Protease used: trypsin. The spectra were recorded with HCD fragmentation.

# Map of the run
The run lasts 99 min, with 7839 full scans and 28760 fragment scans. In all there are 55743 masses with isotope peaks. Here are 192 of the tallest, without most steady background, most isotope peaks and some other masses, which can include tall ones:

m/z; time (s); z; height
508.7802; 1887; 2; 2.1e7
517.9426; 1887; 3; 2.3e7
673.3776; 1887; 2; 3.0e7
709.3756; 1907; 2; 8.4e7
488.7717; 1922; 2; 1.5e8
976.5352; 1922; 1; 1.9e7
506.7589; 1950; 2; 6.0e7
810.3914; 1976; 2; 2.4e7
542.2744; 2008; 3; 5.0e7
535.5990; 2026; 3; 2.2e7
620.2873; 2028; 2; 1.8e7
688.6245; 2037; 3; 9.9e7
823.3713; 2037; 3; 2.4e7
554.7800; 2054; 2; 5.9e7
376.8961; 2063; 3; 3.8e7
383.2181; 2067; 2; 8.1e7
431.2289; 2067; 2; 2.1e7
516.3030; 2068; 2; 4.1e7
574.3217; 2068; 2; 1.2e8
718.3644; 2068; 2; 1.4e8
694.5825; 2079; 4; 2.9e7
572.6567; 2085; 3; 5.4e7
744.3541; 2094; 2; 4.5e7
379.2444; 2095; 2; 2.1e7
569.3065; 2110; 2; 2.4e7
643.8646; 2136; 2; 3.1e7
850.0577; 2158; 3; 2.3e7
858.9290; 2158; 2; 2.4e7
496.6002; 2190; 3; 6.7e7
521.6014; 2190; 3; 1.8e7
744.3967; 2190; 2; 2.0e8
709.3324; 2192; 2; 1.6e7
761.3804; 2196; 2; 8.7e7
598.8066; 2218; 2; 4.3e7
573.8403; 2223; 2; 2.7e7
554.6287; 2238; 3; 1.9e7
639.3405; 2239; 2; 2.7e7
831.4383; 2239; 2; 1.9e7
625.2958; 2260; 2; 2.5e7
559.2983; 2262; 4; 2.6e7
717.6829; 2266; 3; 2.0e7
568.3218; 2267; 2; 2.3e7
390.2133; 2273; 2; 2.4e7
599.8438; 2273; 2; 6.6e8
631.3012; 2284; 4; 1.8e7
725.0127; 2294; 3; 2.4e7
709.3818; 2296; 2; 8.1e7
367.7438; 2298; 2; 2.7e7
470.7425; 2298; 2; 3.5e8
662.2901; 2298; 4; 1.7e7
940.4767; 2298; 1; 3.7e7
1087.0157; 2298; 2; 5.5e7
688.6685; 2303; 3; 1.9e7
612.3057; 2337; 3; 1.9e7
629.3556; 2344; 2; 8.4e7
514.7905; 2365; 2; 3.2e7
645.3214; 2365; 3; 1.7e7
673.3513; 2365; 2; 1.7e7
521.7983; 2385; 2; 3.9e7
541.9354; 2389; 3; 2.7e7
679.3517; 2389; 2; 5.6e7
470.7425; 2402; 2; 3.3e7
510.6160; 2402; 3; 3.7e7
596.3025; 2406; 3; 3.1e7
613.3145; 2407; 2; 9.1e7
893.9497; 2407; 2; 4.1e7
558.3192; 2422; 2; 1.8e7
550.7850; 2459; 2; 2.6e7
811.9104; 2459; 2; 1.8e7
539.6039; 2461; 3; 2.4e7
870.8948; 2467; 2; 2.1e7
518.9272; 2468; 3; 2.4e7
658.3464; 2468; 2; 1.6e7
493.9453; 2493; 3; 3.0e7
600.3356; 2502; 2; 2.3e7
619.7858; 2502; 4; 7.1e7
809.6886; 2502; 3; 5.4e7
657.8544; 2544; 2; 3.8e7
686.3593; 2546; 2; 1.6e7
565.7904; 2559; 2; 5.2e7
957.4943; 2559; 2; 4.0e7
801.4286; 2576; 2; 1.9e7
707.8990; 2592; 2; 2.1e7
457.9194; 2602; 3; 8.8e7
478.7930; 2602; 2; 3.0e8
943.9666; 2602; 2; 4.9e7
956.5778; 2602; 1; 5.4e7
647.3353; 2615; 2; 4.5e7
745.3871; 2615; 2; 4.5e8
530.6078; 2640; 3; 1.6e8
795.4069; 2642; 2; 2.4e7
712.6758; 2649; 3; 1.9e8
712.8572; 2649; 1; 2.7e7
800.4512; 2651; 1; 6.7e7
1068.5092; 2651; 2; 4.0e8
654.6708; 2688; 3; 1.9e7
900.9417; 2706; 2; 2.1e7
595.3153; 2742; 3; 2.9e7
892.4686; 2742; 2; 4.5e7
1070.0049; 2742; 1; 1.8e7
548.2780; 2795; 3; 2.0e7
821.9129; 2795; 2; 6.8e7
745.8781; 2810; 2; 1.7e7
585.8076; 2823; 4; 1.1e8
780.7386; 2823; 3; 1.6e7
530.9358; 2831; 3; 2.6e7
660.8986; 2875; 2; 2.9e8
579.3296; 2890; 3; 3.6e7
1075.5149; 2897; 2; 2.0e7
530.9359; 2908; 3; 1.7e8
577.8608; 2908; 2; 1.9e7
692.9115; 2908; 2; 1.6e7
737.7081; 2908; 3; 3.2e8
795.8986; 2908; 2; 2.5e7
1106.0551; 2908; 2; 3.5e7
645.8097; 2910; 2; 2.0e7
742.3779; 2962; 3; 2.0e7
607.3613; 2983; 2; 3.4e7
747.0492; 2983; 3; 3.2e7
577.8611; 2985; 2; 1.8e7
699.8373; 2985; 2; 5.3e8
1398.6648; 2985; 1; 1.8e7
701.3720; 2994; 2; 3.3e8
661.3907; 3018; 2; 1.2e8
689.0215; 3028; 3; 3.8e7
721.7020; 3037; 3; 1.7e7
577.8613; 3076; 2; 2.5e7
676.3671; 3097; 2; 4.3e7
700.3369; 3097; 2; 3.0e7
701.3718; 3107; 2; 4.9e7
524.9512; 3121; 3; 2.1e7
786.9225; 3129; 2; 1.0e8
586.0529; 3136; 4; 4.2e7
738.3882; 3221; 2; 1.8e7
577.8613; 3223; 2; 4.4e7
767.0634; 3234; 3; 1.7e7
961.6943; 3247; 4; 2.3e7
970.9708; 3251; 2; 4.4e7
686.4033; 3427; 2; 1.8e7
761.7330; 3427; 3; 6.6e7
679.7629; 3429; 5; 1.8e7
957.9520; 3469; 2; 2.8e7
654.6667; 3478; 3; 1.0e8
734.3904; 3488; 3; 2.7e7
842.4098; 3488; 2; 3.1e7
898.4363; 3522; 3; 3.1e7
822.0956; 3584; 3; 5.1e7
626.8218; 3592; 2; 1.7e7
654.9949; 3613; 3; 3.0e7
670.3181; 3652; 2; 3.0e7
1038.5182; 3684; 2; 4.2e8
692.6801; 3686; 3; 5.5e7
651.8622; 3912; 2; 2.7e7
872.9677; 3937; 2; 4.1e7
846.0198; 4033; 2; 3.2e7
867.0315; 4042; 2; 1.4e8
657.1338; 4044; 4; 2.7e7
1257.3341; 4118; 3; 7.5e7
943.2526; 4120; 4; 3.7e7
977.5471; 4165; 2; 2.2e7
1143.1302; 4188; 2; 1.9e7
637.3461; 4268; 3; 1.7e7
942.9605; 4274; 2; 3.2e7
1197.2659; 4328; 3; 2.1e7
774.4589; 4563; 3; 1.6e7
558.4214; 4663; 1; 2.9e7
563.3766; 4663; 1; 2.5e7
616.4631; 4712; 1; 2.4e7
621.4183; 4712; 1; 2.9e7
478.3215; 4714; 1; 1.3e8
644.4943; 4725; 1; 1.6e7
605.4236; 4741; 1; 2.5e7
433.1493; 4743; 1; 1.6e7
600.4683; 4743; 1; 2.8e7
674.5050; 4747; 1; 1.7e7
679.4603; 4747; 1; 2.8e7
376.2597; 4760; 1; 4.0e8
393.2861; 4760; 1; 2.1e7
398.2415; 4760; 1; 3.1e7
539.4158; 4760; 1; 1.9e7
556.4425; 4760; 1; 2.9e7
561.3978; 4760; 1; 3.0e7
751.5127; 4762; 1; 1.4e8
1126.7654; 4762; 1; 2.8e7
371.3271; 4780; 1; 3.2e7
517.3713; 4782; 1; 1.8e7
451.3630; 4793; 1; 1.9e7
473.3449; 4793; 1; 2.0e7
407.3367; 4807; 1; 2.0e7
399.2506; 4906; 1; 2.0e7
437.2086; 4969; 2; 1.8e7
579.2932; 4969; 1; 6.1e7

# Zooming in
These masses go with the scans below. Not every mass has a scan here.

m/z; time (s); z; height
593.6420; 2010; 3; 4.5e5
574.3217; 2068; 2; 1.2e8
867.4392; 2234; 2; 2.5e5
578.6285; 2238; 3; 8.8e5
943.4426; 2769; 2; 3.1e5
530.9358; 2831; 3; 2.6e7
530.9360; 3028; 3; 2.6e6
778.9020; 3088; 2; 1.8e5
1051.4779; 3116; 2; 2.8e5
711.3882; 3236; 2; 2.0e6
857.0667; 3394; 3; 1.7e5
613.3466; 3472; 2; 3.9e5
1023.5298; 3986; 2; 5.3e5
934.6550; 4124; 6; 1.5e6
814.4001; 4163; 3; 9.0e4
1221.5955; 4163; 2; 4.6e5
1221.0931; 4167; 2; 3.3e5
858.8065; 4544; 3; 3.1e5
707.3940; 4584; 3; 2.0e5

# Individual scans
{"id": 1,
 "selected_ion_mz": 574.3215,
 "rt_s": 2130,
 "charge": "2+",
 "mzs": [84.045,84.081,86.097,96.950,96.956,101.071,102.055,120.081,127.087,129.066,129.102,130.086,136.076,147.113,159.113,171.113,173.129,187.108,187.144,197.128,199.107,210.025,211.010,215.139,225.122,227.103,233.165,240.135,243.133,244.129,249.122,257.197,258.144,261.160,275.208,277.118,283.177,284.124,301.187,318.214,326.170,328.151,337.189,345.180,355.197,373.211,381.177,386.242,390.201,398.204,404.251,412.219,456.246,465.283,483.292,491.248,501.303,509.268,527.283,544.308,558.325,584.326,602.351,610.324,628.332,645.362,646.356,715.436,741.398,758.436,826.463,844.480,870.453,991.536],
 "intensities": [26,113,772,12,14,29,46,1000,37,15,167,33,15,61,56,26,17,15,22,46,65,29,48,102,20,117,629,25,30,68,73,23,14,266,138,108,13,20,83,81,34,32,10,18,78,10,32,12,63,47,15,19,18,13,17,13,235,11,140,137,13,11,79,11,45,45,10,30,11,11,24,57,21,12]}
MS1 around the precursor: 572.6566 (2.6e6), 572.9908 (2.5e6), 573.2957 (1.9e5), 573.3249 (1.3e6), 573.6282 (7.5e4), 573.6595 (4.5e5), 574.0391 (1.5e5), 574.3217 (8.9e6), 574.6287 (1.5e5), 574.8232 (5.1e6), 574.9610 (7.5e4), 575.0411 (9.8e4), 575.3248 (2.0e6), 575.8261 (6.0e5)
Proposed peptide: (carb)-LFEITPEKK - more likely than not, 75%
Peak labels:
mz,ion
84.05,imm E-H2O
84.08,imm K-NH3
86.10,imm L/I
102.06,imm E
120.08,imm F
129.10,a1
130.09,y1-NH3
147.11,y1
171.11,internal TP-CO
187.14,internal IT-CO
197.13,internal IT-H2O
199.11,internal TP
215.14,internal IT
225.12,internal EI-H2O
227.10,internal PE
240.14,internal EK-H2O
243.13,internal EI
249.12,internal FE-CO
257.20,y2-H2O
258.14,internal EK
275.21,y2
277.12,internal FE
328.15,internal TPE
337.19,internal PEK-H2O
355.20,internal PEK
386.24,y3-H2O
390.20,internal FEI
404.25,y3
456.25,internal TPEK
483.29,y4-H2O
491.25,internal FEIT
501.30,y4
602.35,y5
715.44,y6
826.46,y7-H2O
844.48,y7

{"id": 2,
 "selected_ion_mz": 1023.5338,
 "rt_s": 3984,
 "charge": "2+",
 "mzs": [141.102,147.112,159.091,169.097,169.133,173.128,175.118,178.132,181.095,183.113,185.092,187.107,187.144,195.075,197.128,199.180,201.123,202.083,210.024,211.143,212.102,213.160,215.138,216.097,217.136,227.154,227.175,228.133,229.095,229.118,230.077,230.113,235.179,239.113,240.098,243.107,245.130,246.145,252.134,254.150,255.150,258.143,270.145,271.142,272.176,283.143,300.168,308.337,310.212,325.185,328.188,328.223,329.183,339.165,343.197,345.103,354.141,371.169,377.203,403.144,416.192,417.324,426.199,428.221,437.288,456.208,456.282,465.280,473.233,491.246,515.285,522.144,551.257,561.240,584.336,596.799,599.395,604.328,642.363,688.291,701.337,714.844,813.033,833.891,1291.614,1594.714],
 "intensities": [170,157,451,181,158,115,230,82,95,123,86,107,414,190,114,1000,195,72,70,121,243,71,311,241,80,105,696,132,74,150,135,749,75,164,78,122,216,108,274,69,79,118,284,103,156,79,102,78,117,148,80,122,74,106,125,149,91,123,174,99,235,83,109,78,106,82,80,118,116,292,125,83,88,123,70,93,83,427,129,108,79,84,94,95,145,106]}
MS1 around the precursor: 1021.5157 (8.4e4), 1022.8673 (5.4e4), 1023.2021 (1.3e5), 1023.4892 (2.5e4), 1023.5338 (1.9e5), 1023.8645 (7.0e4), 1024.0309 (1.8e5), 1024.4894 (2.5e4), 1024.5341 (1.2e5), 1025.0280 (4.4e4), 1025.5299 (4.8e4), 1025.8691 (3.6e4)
Proposed peptide: IITQWIGTEDWVLNTEK - almost certain, 99%
Peak labels:
mz,ion
147.11,y1
159.09,imm W
199.18,a2
227.18,b2
258.14,y2-H2O
310.21,b3-H2O
325.19,internal ITQ-H2O
328.22,b3
329.18,internal LNT
343.20,internal ITQ
377.20,y3
403.14,internal GTED
416.19,internal TQW
456.28,b4
473.23,y4-H2O
491.25,y4
604.33,y5
642.36,b5
1291.61,y11

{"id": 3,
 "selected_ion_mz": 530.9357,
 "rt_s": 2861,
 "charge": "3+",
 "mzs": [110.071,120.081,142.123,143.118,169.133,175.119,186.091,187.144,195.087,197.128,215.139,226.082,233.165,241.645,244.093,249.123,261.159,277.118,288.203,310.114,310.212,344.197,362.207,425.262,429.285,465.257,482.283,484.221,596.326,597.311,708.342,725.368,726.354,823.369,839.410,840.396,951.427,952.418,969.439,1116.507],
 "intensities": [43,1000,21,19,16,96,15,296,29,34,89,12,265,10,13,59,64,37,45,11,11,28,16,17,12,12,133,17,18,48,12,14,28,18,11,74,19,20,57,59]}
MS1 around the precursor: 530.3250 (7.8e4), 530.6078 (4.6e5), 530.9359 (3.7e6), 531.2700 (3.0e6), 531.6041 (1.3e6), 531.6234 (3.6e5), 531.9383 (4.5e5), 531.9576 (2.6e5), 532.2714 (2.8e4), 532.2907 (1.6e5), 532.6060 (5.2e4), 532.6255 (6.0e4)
Proposed peptide: FKKAM(ox)EDYHLHR - less likely, 30%
Peak labels:
mz,ion
110.07,imm H
120.08,imm F
175.12,y1
425.26,y3
823.37,y6-NH3
840.40,y6
951.43,y7-H2O
952.42,y7-NH3
969.44,y7
1116.51,y8

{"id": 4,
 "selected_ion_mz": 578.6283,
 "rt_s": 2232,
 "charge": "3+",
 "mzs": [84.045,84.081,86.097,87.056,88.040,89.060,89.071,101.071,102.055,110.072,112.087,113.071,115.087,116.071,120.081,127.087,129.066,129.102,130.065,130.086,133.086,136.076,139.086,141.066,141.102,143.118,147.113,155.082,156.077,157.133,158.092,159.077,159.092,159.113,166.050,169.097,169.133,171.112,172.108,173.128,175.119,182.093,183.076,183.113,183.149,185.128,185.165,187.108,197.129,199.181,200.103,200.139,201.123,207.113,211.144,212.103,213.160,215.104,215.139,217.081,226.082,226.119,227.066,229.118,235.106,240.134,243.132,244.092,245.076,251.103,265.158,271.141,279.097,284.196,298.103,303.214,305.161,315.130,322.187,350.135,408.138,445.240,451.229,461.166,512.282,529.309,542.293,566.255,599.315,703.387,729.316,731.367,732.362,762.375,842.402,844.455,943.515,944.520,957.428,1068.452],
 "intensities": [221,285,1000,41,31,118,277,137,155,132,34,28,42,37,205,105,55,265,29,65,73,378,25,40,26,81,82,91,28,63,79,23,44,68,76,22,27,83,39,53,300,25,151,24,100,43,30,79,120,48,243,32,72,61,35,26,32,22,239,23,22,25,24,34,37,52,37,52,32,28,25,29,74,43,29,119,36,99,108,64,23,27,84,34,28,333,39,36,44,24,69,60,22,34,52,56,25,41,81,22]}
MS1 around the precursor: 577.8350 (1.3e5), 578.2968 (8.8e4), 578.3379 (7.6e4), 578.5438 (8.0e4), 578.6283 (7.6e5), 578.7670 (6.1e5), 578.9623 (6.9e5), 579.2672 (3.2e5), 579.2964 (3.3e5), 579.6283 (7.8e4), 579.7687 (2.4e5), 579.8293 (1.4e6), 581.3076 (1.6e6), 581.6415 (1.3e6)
Proposed peptide: ELAQAYDVLSDPEKR - almost certain, 98%
Peak labels:
mz,ion
84.05,imm E-H2O
84.08,imm K-NH3
86.10,imm L/I
88.04,imm D
101.07,imm Q
102.06,a1
112.09,imm R-NH3
136.08,imm Y
158.09,y1-NH3
175.12,y1
215.14,a2
243.13,b2
265.16,y4 2+
271.14,internal AQA
303.21,y2
350.14,internal AYD
512.28,y4-NH3
529.31,y4
731.37,y6
844.46,y7
943.52,y8

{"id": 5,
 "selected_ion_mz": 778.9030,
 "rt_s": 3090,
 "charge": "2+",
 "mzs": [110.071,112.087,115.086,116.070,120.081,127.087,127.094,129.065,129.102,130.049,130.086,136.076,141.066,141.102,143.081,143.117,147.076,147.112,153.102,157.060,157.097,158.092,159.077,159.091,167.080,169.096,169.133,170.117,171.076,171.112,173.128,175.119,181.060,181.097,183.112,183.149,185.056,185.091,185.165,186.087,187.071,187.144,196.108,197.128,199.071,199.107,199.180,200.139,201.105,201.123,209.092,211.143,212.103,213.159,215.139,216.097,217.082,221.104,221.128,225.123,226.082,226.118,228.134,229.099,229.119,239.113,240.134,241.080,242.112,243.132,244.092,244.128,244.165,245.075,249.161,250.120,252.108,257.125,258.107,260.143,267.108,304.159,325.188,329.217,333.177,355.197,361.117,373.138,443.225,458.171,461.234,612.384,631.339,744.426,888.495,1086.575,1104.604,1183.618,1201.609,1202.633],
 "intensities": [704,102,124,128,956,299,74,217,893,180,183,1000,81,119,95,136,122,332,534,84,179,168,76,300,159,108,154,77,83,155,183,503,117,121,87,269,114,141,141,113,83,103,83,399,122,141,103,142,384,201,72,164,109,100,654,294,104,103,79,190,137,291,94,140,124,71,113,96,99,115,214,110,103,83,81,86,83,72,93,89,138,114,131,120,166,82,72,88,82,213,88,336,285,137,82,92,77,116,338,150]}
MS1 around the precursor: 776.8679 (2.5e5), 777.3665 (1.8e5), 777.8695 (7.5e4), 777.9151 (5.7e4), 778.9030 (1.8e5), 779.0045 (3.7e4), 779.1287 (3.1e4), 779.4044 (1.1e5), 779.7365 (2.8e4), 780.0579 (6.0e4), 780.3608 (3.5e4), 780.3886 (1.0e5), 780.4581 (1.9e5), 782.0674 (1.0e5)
Proposed peptide: EIPMNDLIGLQGEK - highly likely, 90%
Peak labels:
mz,ion
129.10,y1-H2O
130.09,y1-NH3
147.11,y1
215.14,a2
225.12,b2-H2O
243.13,b2
333.18,y3
443.23,y4-H2O
461.23,y4
631.34,y6
744.43,y7
1086.58,y10

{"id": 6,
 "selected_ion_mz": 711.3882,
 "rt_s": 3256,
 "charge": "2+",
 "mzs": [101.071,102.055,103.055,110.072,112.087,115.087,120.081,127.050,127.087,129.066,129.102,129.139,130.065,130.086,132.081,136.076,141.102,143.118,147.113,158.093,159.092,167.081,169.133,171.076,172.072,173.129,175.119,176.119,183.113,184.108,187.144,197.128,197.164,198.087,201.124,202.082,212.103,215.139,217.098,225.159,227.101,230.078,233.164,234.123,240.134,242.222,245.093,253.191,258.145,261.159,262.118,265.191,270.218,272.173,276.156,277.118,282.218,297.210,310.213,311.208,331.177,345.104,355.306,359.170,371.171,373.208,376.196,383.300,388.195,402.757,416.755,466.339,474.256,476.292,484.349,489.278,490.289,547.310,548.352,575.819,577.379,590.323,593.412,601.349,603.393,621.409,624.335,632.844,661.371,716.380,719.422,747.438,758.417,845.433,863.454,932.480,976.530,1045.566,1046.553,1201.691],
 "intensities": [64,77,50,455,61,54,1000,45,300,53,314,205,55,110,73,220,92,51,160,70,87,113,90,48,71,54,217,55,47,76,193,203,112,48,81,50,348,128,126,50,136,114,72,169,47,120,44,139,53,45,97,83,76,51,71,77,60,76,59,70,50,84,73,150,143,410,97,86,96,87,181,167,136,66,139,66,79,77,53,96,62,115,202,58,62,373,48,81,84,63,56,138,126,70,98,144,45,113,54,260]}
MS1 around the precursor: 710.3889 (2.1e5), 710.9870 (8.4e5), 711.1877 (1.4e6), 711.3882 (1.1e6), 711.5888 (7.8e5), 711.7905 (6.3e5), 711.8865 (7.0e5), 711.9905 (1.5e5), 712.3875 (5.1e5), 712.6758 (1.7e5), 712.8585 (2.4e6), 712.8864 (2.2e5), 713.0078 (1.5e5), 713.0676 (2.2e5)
Proposed peptide: FLEERKEITEK - more likely than not, 70%
Peak labels:
mz,ion
102.06,imm E
112.09,imm R-NH3
120.08,imm F
129.10,y1-H2O
130.09,y1-NH3
147.11,y1
233.16,a2
258.15,y2-H2O
261.16,b2
276.16,y2
490.29,y4
747.44,y6
932.48,b7
1045.57,b8

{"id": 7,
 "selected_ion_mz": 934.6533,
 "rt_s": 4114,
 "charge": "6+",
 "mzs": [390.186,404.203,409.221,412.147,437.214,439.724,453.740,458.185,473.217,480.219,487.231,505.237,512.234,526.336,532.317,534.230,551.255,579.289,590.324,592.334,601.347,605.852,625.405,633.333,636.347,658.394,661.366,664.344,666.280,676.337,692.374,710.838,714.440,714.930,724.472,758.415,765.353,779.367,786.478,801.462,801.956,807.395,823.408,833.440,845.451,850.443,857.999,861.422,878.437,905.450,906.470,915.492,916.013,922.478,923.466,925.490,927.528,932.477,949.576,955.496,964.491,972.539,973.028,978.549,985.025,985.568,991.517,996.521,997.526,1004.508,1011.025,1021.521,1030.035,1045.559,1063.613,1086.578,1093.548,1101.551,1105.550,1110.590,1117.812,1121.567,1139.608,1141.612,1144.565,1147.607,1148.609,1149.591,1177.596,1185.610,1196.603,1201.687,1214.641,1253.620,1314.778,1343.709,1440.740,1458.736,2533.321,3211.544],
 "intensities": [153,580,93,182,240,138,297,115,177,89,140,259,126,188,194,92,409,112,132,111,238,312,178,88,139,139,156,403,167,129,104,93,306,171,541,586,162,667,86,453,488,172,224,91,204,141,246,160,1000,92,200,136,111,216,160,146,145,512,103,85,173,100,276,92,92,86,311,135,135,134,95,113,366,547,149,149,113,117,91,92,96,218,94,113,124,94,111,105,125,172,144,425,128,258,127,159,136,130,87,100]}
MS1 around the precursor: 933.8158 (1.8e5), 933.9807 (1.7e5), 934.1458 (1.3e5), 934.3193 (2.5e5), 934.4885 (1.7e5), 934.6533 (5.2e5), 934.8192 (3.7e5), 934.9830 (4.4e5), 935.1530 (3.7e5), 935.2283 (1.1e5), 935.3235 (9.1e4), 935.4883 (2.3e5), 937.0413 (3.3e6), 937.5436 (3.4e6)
Proposed peptide: unidentified

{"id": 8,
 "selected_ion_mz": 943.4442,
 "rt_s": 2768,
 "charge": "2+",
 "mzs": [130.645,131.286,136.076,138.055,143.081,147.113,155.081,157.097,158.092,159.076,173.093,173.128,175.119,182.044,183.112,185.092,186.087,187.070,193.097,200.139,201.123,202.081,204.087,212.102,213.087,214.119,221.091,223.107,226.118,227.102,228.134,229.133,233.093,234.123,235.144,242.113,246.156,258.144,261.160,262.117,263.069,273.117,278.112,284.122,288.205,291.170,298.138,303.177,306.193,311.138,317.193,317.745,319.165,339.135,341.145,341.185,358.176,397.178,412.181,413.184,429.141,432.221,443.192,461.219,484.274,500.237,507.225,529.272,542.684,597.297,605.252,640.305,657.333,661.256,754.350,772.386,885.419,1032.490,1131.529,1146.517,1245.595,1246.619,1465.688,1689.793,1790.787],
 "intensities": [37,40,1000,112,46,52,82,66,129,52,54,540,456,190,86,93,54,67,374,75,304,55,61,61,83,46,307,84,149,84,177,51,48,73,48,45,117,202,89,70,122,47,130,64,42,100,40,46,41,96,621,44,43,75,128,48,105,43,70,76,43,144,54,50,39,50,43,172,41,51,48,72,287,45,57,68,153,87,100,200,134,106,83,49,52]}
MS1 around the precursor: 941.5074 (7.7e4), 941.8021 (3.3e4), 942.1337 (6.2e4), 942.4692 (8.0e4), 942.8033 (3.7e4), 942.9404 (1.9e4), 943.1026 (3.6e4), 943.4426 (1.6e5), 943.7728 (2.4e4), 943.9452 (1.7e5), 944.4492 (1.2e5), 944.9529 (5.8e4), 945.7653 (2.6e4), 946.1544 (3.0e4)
Proposed peptide: SLGYGYVNFNNPQDAAR - almost certain, 99%
Peak labels:
mz,ion
136.08,imm Y
143.08,internal AA
158.09,y1-NH3
159.08,internal DA-CO
173.13,a2
175.12,y1
183.11,b2-H2O
187.07,internal DA
193.10,internal GY-CO
201.12,b2
212.10,internal NP
214.12,internal VN
221.09,internal GY
226.12,internal PQ
229.13,y2-NH3
234.12,internal NF-CO
246.16,y2
258.14,b3
262.12,internal NF
278.11,internal GYG
317.19,y3
341.15,internal PQD
412.18,internal PQDA
432.22,y4
640.31,y6-NH3
657.33,y6
754.35,y7-NH3
885.42,y8
1032.49,y9
1146.52,y10
1245.60,y11
1465.69,y13

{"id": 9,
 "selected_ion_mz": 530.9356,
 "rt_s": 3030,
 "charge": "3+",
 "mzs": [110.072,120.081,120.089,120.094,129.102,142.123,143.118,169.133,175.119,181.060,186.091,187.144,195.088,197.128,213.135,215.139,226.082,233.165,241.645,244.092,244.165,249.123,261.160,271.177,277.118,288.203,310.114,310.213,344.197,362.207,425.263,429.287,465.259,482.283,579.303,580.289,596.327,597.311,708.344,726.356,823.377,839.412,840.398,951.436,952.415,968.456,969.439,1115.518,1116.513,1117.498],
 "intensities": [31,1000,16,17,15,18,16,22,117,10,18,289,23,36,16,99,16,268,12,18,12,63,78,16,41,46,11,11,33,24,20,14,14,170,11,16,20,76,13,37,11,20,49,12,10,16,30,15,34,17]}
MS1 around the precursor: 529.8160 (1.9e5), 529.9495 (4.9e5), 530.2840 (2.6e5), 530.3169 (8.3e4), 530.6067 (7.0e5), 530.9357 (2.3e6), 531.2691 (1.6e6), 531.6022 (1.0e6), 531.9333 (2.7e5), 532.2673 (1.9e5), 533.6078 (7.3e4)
Proposed peptide: unassigned

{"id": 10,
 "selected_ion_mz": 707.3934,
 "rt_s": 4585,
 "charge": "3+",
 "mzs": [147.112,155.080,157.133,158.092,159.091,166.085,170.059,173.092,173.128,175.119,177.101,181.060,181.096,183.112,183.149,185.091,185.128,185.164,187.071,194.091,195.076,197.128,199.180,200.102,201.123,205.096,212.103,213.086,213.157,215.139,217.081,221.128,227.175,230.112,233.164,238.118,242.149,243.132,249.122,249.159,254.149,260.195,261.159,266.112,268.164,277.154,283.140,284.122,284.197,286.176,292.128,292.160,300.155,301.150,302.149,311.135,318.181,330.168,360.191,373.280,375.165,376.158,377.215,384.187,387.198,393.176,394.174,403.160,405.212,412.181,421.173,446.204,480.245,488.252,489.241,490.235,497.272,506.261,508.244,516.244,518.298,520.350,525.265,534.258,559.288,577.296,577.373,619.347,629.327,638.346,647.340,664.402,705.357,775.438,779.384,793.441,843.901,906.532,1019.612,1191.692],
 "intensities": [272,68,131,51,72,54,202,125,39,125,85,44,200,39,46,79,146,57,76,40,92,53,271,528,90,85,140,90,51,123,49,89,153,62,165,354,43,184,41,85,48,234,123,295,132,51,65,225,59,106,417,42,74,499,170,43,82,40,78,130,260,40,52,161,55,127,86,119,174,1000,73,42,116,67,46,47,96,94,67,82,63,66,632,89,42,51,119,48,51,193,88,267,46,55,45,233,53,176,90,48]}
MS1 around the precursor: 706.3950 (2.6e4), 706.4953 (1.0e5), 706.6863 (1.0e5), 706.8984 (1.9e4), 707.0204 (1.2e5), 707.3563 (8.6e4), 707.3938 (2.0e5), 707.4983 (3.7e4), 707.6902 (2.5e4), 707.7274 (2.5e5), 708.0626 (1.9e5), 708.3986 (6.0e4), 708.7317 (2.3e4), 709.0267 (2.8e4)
Proposed peptide: (pyro)-QTAQLIYQTALLESGFLLK - almost certain, 99%
Peak labels:
mz,ion
147.11,y1
185.09,a2
195.08,b2-H2O
213.09,b2
260.20,y2
266.11,b3-H2O
268.16,internal TAL-H2O
283.14,internal TAQ-H2O
284.12,b3
286.18,internal TAL
292.13,internal SGF
301.15,internal TAQ
318.18,internal GFL
330.17,internal LES
373.28,y3
375.17,internal YQT-H2O
384.19,a4
393.18,internal YQT
394.17,b4-H2O
405.21,internal IYQ
412.18,b4
421.17,internal ESGF
497.27,a5
506.26,internal IYQT
508.24,b5-NH3
518.30,internal QLIY
520.35,y4
525.27,b5
577.37,y5
638.35,b6
664.40,y6
775.44,y7-H2O
793.44,y7
906.53,y8
1019.61,y9
1191.69,y11

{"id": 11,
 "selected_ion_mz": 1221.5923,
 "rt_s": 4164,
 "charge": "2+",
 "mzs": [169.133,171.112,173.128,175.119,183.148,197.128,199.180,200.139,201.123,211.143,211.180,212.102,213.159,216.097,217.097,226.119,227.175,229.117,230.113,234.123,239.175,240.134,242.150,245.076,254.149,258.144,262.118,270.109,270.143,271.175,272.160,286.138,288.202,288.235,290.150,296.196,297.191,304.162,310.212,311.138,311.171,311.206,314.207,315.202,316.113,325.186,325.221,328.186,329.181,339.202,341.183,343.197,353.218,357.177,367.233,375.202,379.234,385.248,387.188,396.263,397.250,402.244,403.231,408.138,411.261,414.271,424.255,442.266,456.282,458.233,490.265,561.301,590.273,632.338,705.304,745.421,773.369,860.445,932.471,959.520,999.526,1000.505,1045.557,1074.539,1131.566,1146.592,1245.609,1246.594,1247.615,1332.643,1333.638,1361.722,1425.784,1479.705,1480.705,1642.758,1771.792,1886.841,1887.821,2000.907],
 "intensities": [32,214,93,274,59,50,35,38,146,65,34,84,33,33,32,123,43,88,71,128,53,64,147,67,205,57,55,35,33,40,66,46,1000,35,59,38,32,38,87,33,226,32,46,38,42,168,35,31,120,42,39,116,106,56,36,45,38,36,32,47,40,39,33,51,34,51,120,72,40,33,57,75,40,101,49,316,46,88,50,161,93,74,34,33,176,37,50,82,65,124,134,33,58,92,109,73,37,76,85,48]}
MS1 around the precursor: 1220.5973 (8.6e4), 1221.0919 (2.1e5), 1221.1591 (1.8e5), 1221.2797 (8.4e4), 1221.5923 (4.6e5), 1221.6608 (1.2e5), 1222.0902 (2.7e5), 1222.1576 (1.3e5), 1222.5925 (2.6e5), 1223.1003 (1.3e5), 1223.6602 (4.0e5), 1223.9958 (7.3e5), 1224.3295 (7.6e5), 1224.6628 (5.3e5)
Proposed peptide: AVASLIDEYFSNGDVDLAASDLR via the M+1 peak - highly likely, 85%; AVASLIDEYFSN(deam)GDVDLAASDLR - less likely, 15%
A deamidated peptide is hard to tell from a heavier isotope of the unmodified one.
Peak labels (first sequence):
mz,ion
171.11,b2
173.13,internal SL-CO
175.12,y1
199.18,internal LI-CO
201.12,internal SL
212.10,internal AAS-H2O
227.18,internal LI
229.12,internal ID
230.11,internal AAS
240.13,internal VAS-H2O
242.15,b3
245.08,internal DE
254.15,internal ASL-H2O
258.14,internal VAS
271.18,y2-NH3
272.16,internal ASL
288.20,y2
296.20,internal SLI-H2O
311.14,internal YF
311.17,b4-H2O
314.21,internal SLI
328.19,internal VDL
329.18,b4
343.20,internal LAAS
387.19,internal ASDL
403.23,y3
408.14,internal DEY
414.27,a5
424.26,b5-H2O
442.27,b5
490.27,y4
561.30,y5
632.34,y6
745.42,y7
860.45,y8
959.52,y9
1074.54,y10
1131.57,y11
1245.61,y12
1332.64,y13
1333.64,y13 13C
1479.71,y14
1480.71,y14 13C
1642.76,y15
1771.79,y16
1886.84,y17

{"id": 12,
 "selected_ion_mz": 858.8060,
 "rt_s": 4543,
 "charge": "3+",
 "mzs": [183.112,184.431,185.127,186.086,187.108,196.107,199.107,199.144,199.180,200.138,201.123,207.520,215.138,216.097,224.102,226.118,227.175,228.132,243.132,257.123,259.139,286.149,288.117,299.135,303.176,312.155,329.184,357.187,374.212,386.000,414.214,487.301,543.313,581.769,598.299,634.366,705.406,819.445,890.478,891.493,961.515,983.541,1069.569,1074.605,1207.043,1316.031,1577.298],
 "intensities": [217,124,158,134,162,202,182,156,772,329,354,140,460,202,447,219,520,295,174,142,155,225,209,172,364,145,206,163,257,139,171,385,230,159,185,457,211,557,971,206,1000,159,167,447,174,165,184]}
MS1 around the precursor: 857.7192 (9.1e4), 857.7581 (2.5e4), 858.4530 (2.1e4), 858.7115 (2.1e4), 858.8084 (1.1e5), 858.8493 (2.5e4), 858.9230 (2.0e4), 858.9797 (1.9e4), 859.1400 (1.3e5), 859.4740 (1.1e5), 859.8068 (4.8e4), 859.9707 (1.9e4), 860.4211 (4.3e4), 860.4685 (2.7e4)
Proposed peptide: ILTTNRWSAELSKLAANAFLAQR - almost certain, 99%
Peak labels:
mz,ion
183.11,internal LS-H2O
185.13,internal LA
186.09,internal AN
199.18,a2
201.12,internal LS
215.14,internal LT
216.10,internal TN
227.18,b2
243.13,internal EL
257.12,internal AAN
286.15,y2-NH3
288.12,internal SAE
303.18,y2
357.19,y3-NH3
374.21,y3
487.30,y4
543.31,b5
634.37,y5
705.41,y6
819.45,y7
890.48,y8
961.52,y9
1074.61,y10

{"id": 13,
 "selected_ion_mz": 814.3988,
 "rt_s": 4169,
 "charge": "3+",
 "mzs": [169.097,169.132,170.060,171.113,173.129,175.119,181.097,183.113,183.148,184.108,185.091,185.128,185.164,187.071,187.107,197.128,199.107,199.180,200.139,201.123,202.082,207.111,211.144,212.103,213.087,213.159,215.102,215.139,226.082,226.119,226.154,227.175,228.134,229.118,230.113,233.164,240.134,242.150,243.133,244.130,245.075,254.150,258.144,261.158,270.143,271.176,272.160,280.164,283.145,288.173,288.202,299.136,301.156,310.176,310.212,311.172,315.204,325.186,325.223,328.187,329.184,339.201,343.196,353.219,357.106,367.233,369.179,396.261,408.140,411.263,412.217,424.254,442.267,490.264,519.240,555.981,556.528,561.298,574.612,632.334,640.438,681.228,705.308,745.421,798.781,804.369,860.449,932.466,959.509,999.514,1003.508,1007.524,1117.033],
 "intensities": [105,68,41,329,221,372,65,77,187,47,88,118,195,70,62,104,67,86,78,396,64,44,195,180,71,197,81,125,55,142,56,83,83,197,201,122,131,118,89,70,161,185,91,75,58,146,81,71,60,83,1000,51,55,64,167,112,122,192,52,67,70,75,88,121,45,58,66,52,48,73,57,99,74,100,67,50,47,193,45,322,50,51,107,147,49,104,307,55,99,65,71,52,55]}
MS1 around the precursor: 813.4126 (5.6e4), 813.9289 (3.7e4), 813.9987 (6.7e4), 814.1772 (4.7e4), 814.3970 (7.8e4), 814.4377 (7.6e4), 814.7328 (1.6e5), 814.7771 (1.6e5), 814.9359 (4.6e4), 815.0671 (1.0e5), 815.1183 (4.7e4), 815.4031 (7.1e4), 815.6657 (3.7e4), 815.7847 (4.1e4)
Proposed peptide: AVASLIDEYFSNGDVDLAASDLR - almost certain, 99%
Peak labels:
mz,ion
171.11,b2
175.12,y1
212.10,internal AAS-H2O
230.11,internal AAS
240.13,internal VAS-H2O
242.15,b3
254.15,internal ASL-H2O
258.14,internal VAS
271.18,y2-NH3
272.16,internal ASL
288.20,y2
311.17,b4-H2O
328.19,internal VDL
329.18,b4
343.20,internal LAAS
408.14,internal DEY
424.25,b5-H2O
442.27,b5
490.26,y4
561.30,y5
632.33,y6
745.42,y7
860.45,y8
959.51,y9

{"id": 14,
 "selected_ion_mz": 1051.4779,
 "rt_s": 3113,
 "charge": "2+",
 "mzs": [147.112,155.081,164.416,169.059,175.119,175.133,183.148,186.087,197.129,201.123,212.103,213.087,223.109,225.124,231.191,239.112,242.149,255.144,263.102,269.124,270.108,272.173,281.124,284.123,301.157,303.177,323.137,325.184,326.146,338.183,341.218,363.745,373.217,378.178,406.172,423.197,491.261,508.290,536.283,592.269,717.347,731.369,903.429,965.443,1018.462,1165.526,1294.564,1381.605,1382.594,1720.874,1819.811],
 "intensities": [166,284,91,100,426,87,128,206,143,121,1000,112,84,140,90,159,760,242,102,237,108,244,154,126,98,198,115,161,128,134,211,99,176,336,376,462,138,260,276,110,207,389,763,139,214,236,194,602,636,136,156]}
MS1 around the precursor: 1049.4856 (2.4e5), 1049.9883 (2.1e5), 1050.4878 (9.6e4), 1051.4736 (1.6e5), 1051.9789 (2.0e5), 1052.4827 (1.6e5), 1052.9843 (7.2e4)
Proposed peptide: ANPGGPNISEFDWGTGETPR - almost certain, 99%
Peak labels:
mz,ion
169.06,b2-NH3
175.12,y1
186.09,b2
212.10,internal PGG
255.14,a3
269.12,internal NPG
272.17,y2
323.14,b4-NH3
325.18,internal PNI
326.15,internal NPGG
373.22,y3
423.20,internal PGGPN
536.28,internal PGGPNI
717.35,y7
903.43,y8
1018.46,y9
1165.53,y10
1294.56,y11
1381.61,y12
1819.81,y17

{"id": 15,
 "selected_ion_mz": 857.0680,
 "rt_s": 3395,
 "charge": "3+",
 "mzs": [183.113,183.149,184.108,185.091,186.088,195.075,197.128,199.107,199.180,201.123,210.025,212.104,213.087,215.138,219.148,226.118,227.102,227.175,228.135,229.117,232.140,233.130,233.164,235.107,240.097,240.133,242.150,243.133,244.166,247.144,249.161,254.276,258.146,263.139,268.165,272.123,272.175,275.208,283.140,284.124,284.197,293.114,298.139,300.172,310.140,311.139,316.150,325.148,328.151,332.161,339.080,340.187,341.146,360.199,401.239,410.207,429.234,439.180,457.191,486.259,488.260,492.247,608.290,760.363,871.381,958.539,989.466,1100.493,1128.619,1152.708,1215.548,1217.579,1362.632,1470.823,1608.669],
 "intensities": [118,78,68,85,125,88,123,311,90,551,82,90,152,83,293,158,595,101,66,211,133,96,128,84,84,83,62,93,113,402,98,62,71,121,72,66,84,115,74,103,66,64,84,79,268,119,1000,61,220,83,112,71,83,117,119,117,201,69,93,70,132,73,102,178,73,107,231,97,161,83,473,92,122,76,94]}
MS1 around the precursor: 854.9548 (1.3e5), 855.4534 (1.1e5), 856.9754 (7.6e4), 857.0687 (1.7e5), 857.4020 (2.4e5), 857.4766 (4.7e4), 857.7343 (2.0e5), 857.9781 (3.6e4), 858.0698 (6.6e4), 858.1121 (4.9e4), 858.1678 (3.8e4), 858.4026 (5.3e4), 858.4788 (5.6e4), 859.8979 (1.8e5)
Proposed peptide: VFYLGGNPETEFPETQEE(me)QQGR - less likely, 20%; VFYLGGNPETEFPETQE(me)EQQGR - less likely, 20%
The site of the modification is ambiguous.
Peak labels (first sequence):
mz,ion
219.15,a2
228.14,internal LGG
232.14,y2
247.14,b2
310.14,internal PET-H2O
328.15,internal PET
341.15,internal NPE
360.20,y3
410.21,b3
457.19,internal PETE
488.26,y4
608.29,y10 2+
760.36,y6
871.38,y7-NH3
989.47,y8
1100.49,y9-H2O
1215.55,y10
1362.63,y11

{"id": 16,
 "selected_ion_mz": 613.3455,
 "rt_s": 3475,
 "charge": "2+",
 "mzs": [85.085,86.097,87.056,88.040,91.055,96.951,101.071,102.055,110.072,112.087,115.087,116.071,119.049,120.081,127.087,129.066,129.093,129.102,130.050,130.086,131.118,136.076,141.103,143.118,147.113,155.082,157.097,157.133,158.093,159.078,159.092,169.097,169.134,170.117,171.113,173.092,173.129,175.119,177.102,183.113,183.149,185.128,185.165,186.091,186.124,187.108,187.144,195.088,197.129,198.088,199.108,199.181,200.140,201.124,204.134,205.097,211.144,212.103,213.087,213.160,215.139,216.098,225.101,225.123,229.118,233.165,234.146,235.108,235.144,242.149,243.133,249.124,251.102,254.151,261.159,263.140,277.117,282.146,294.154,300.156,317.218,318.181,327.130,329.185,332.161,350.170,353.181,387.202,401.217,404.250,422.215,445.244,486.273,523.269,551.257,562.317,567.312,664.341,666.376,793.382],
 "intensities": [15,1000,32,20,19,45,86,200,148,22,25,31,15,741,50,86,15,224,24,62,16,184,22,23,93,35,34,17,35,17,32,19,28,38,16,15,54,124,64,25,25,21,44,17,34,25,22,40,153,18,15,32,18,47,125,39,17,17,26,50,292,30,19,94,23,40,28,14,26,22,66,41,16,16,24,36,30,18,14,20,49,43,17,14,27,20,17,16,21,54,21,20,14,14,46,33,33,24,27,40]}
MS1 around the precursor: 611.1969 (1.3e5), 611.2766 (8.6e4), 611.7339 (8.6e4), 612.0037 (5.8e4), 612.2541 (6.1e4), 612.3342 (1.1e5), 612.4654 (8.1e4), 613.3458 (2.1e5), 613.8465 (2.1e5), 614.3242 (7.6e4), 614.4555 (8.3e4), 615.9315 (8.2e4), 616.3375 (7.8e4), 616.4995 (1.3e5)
Proposed peptide: EIGFIVYSIGK - almost certain, 99%
Peak labels:
mz,ion
86.10,imm L/I
102.06,a1
120.08,imm F
129.10,y1-H2O
130.09,y1-NH3
136.08,imm Y
143.12,internal IG-CO
147.11,y1
171.11,internal IG
173.13,internal SI-CO
177.10,internal GF-CO
183.11,internal SI-H2O
185.17,internal IV-CO
186.12,y2-H2O
187.11,y2-NH3
201.12,internal SI
204.13,y2
205.10,internal GF
213.16,internal IV
215.14,a2
225.12,b2-H2O
233.17,internal FI-CO
235.14,internal VY-CO
243.13,b2
251.10,internal YS
261.16,internal FI
263.14,internal VY
282.15,b3-H2O
300.16,b3
317.22,y3
318.18,internal IGF
332.16,internal VYS-H2O
350.17,internal VYS
404.25,y4
567.31,y5
666.38,y6

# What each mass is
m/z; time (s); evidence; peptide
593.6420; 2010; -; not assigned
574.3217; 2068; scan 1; (carb)-LFEITPEKK (uncertain)
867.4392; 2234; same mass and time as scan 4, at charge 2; ELAQAYDVLSDPEKR
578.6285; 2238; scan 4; ELAQAYDVLSDPEKR
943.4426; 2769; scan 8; SLGYGYVNFNNPQDAAR
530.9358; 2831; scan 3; FKKAM(ox)EDYHLHR (only a guess)
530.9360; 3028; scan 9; not assigned
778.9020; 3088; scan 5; EIPMNDLIGLQGEK
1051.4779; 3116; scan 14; ANPGGPNISEFDWGTGETPR
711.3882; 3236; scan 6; FLEERKEITEK (uncertain)
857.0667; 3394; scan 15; VFYLGGNPETEFPETQEE(me)QQGR (only a guess)
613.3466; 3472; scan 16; EIGFIVYSIGK
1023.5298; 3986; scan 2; IITQWIGTEDWVLNTEK
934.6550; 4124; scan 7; not assigned
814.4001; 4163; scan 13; AVASLIDEYFSNGDVDLAASDLR
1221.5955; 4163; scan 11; AVASLIDEYFSNGDVDLAASDLR via the M+1 peak
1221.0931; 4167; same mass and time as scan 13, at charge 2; AVASLIDEYFSNGDVDLAASDLR
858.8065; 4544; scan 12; ILTTNRWSAELSKLAANAFLAQR
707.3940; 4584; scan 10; (pyro)-QTAQLIYQTALLESGFLLK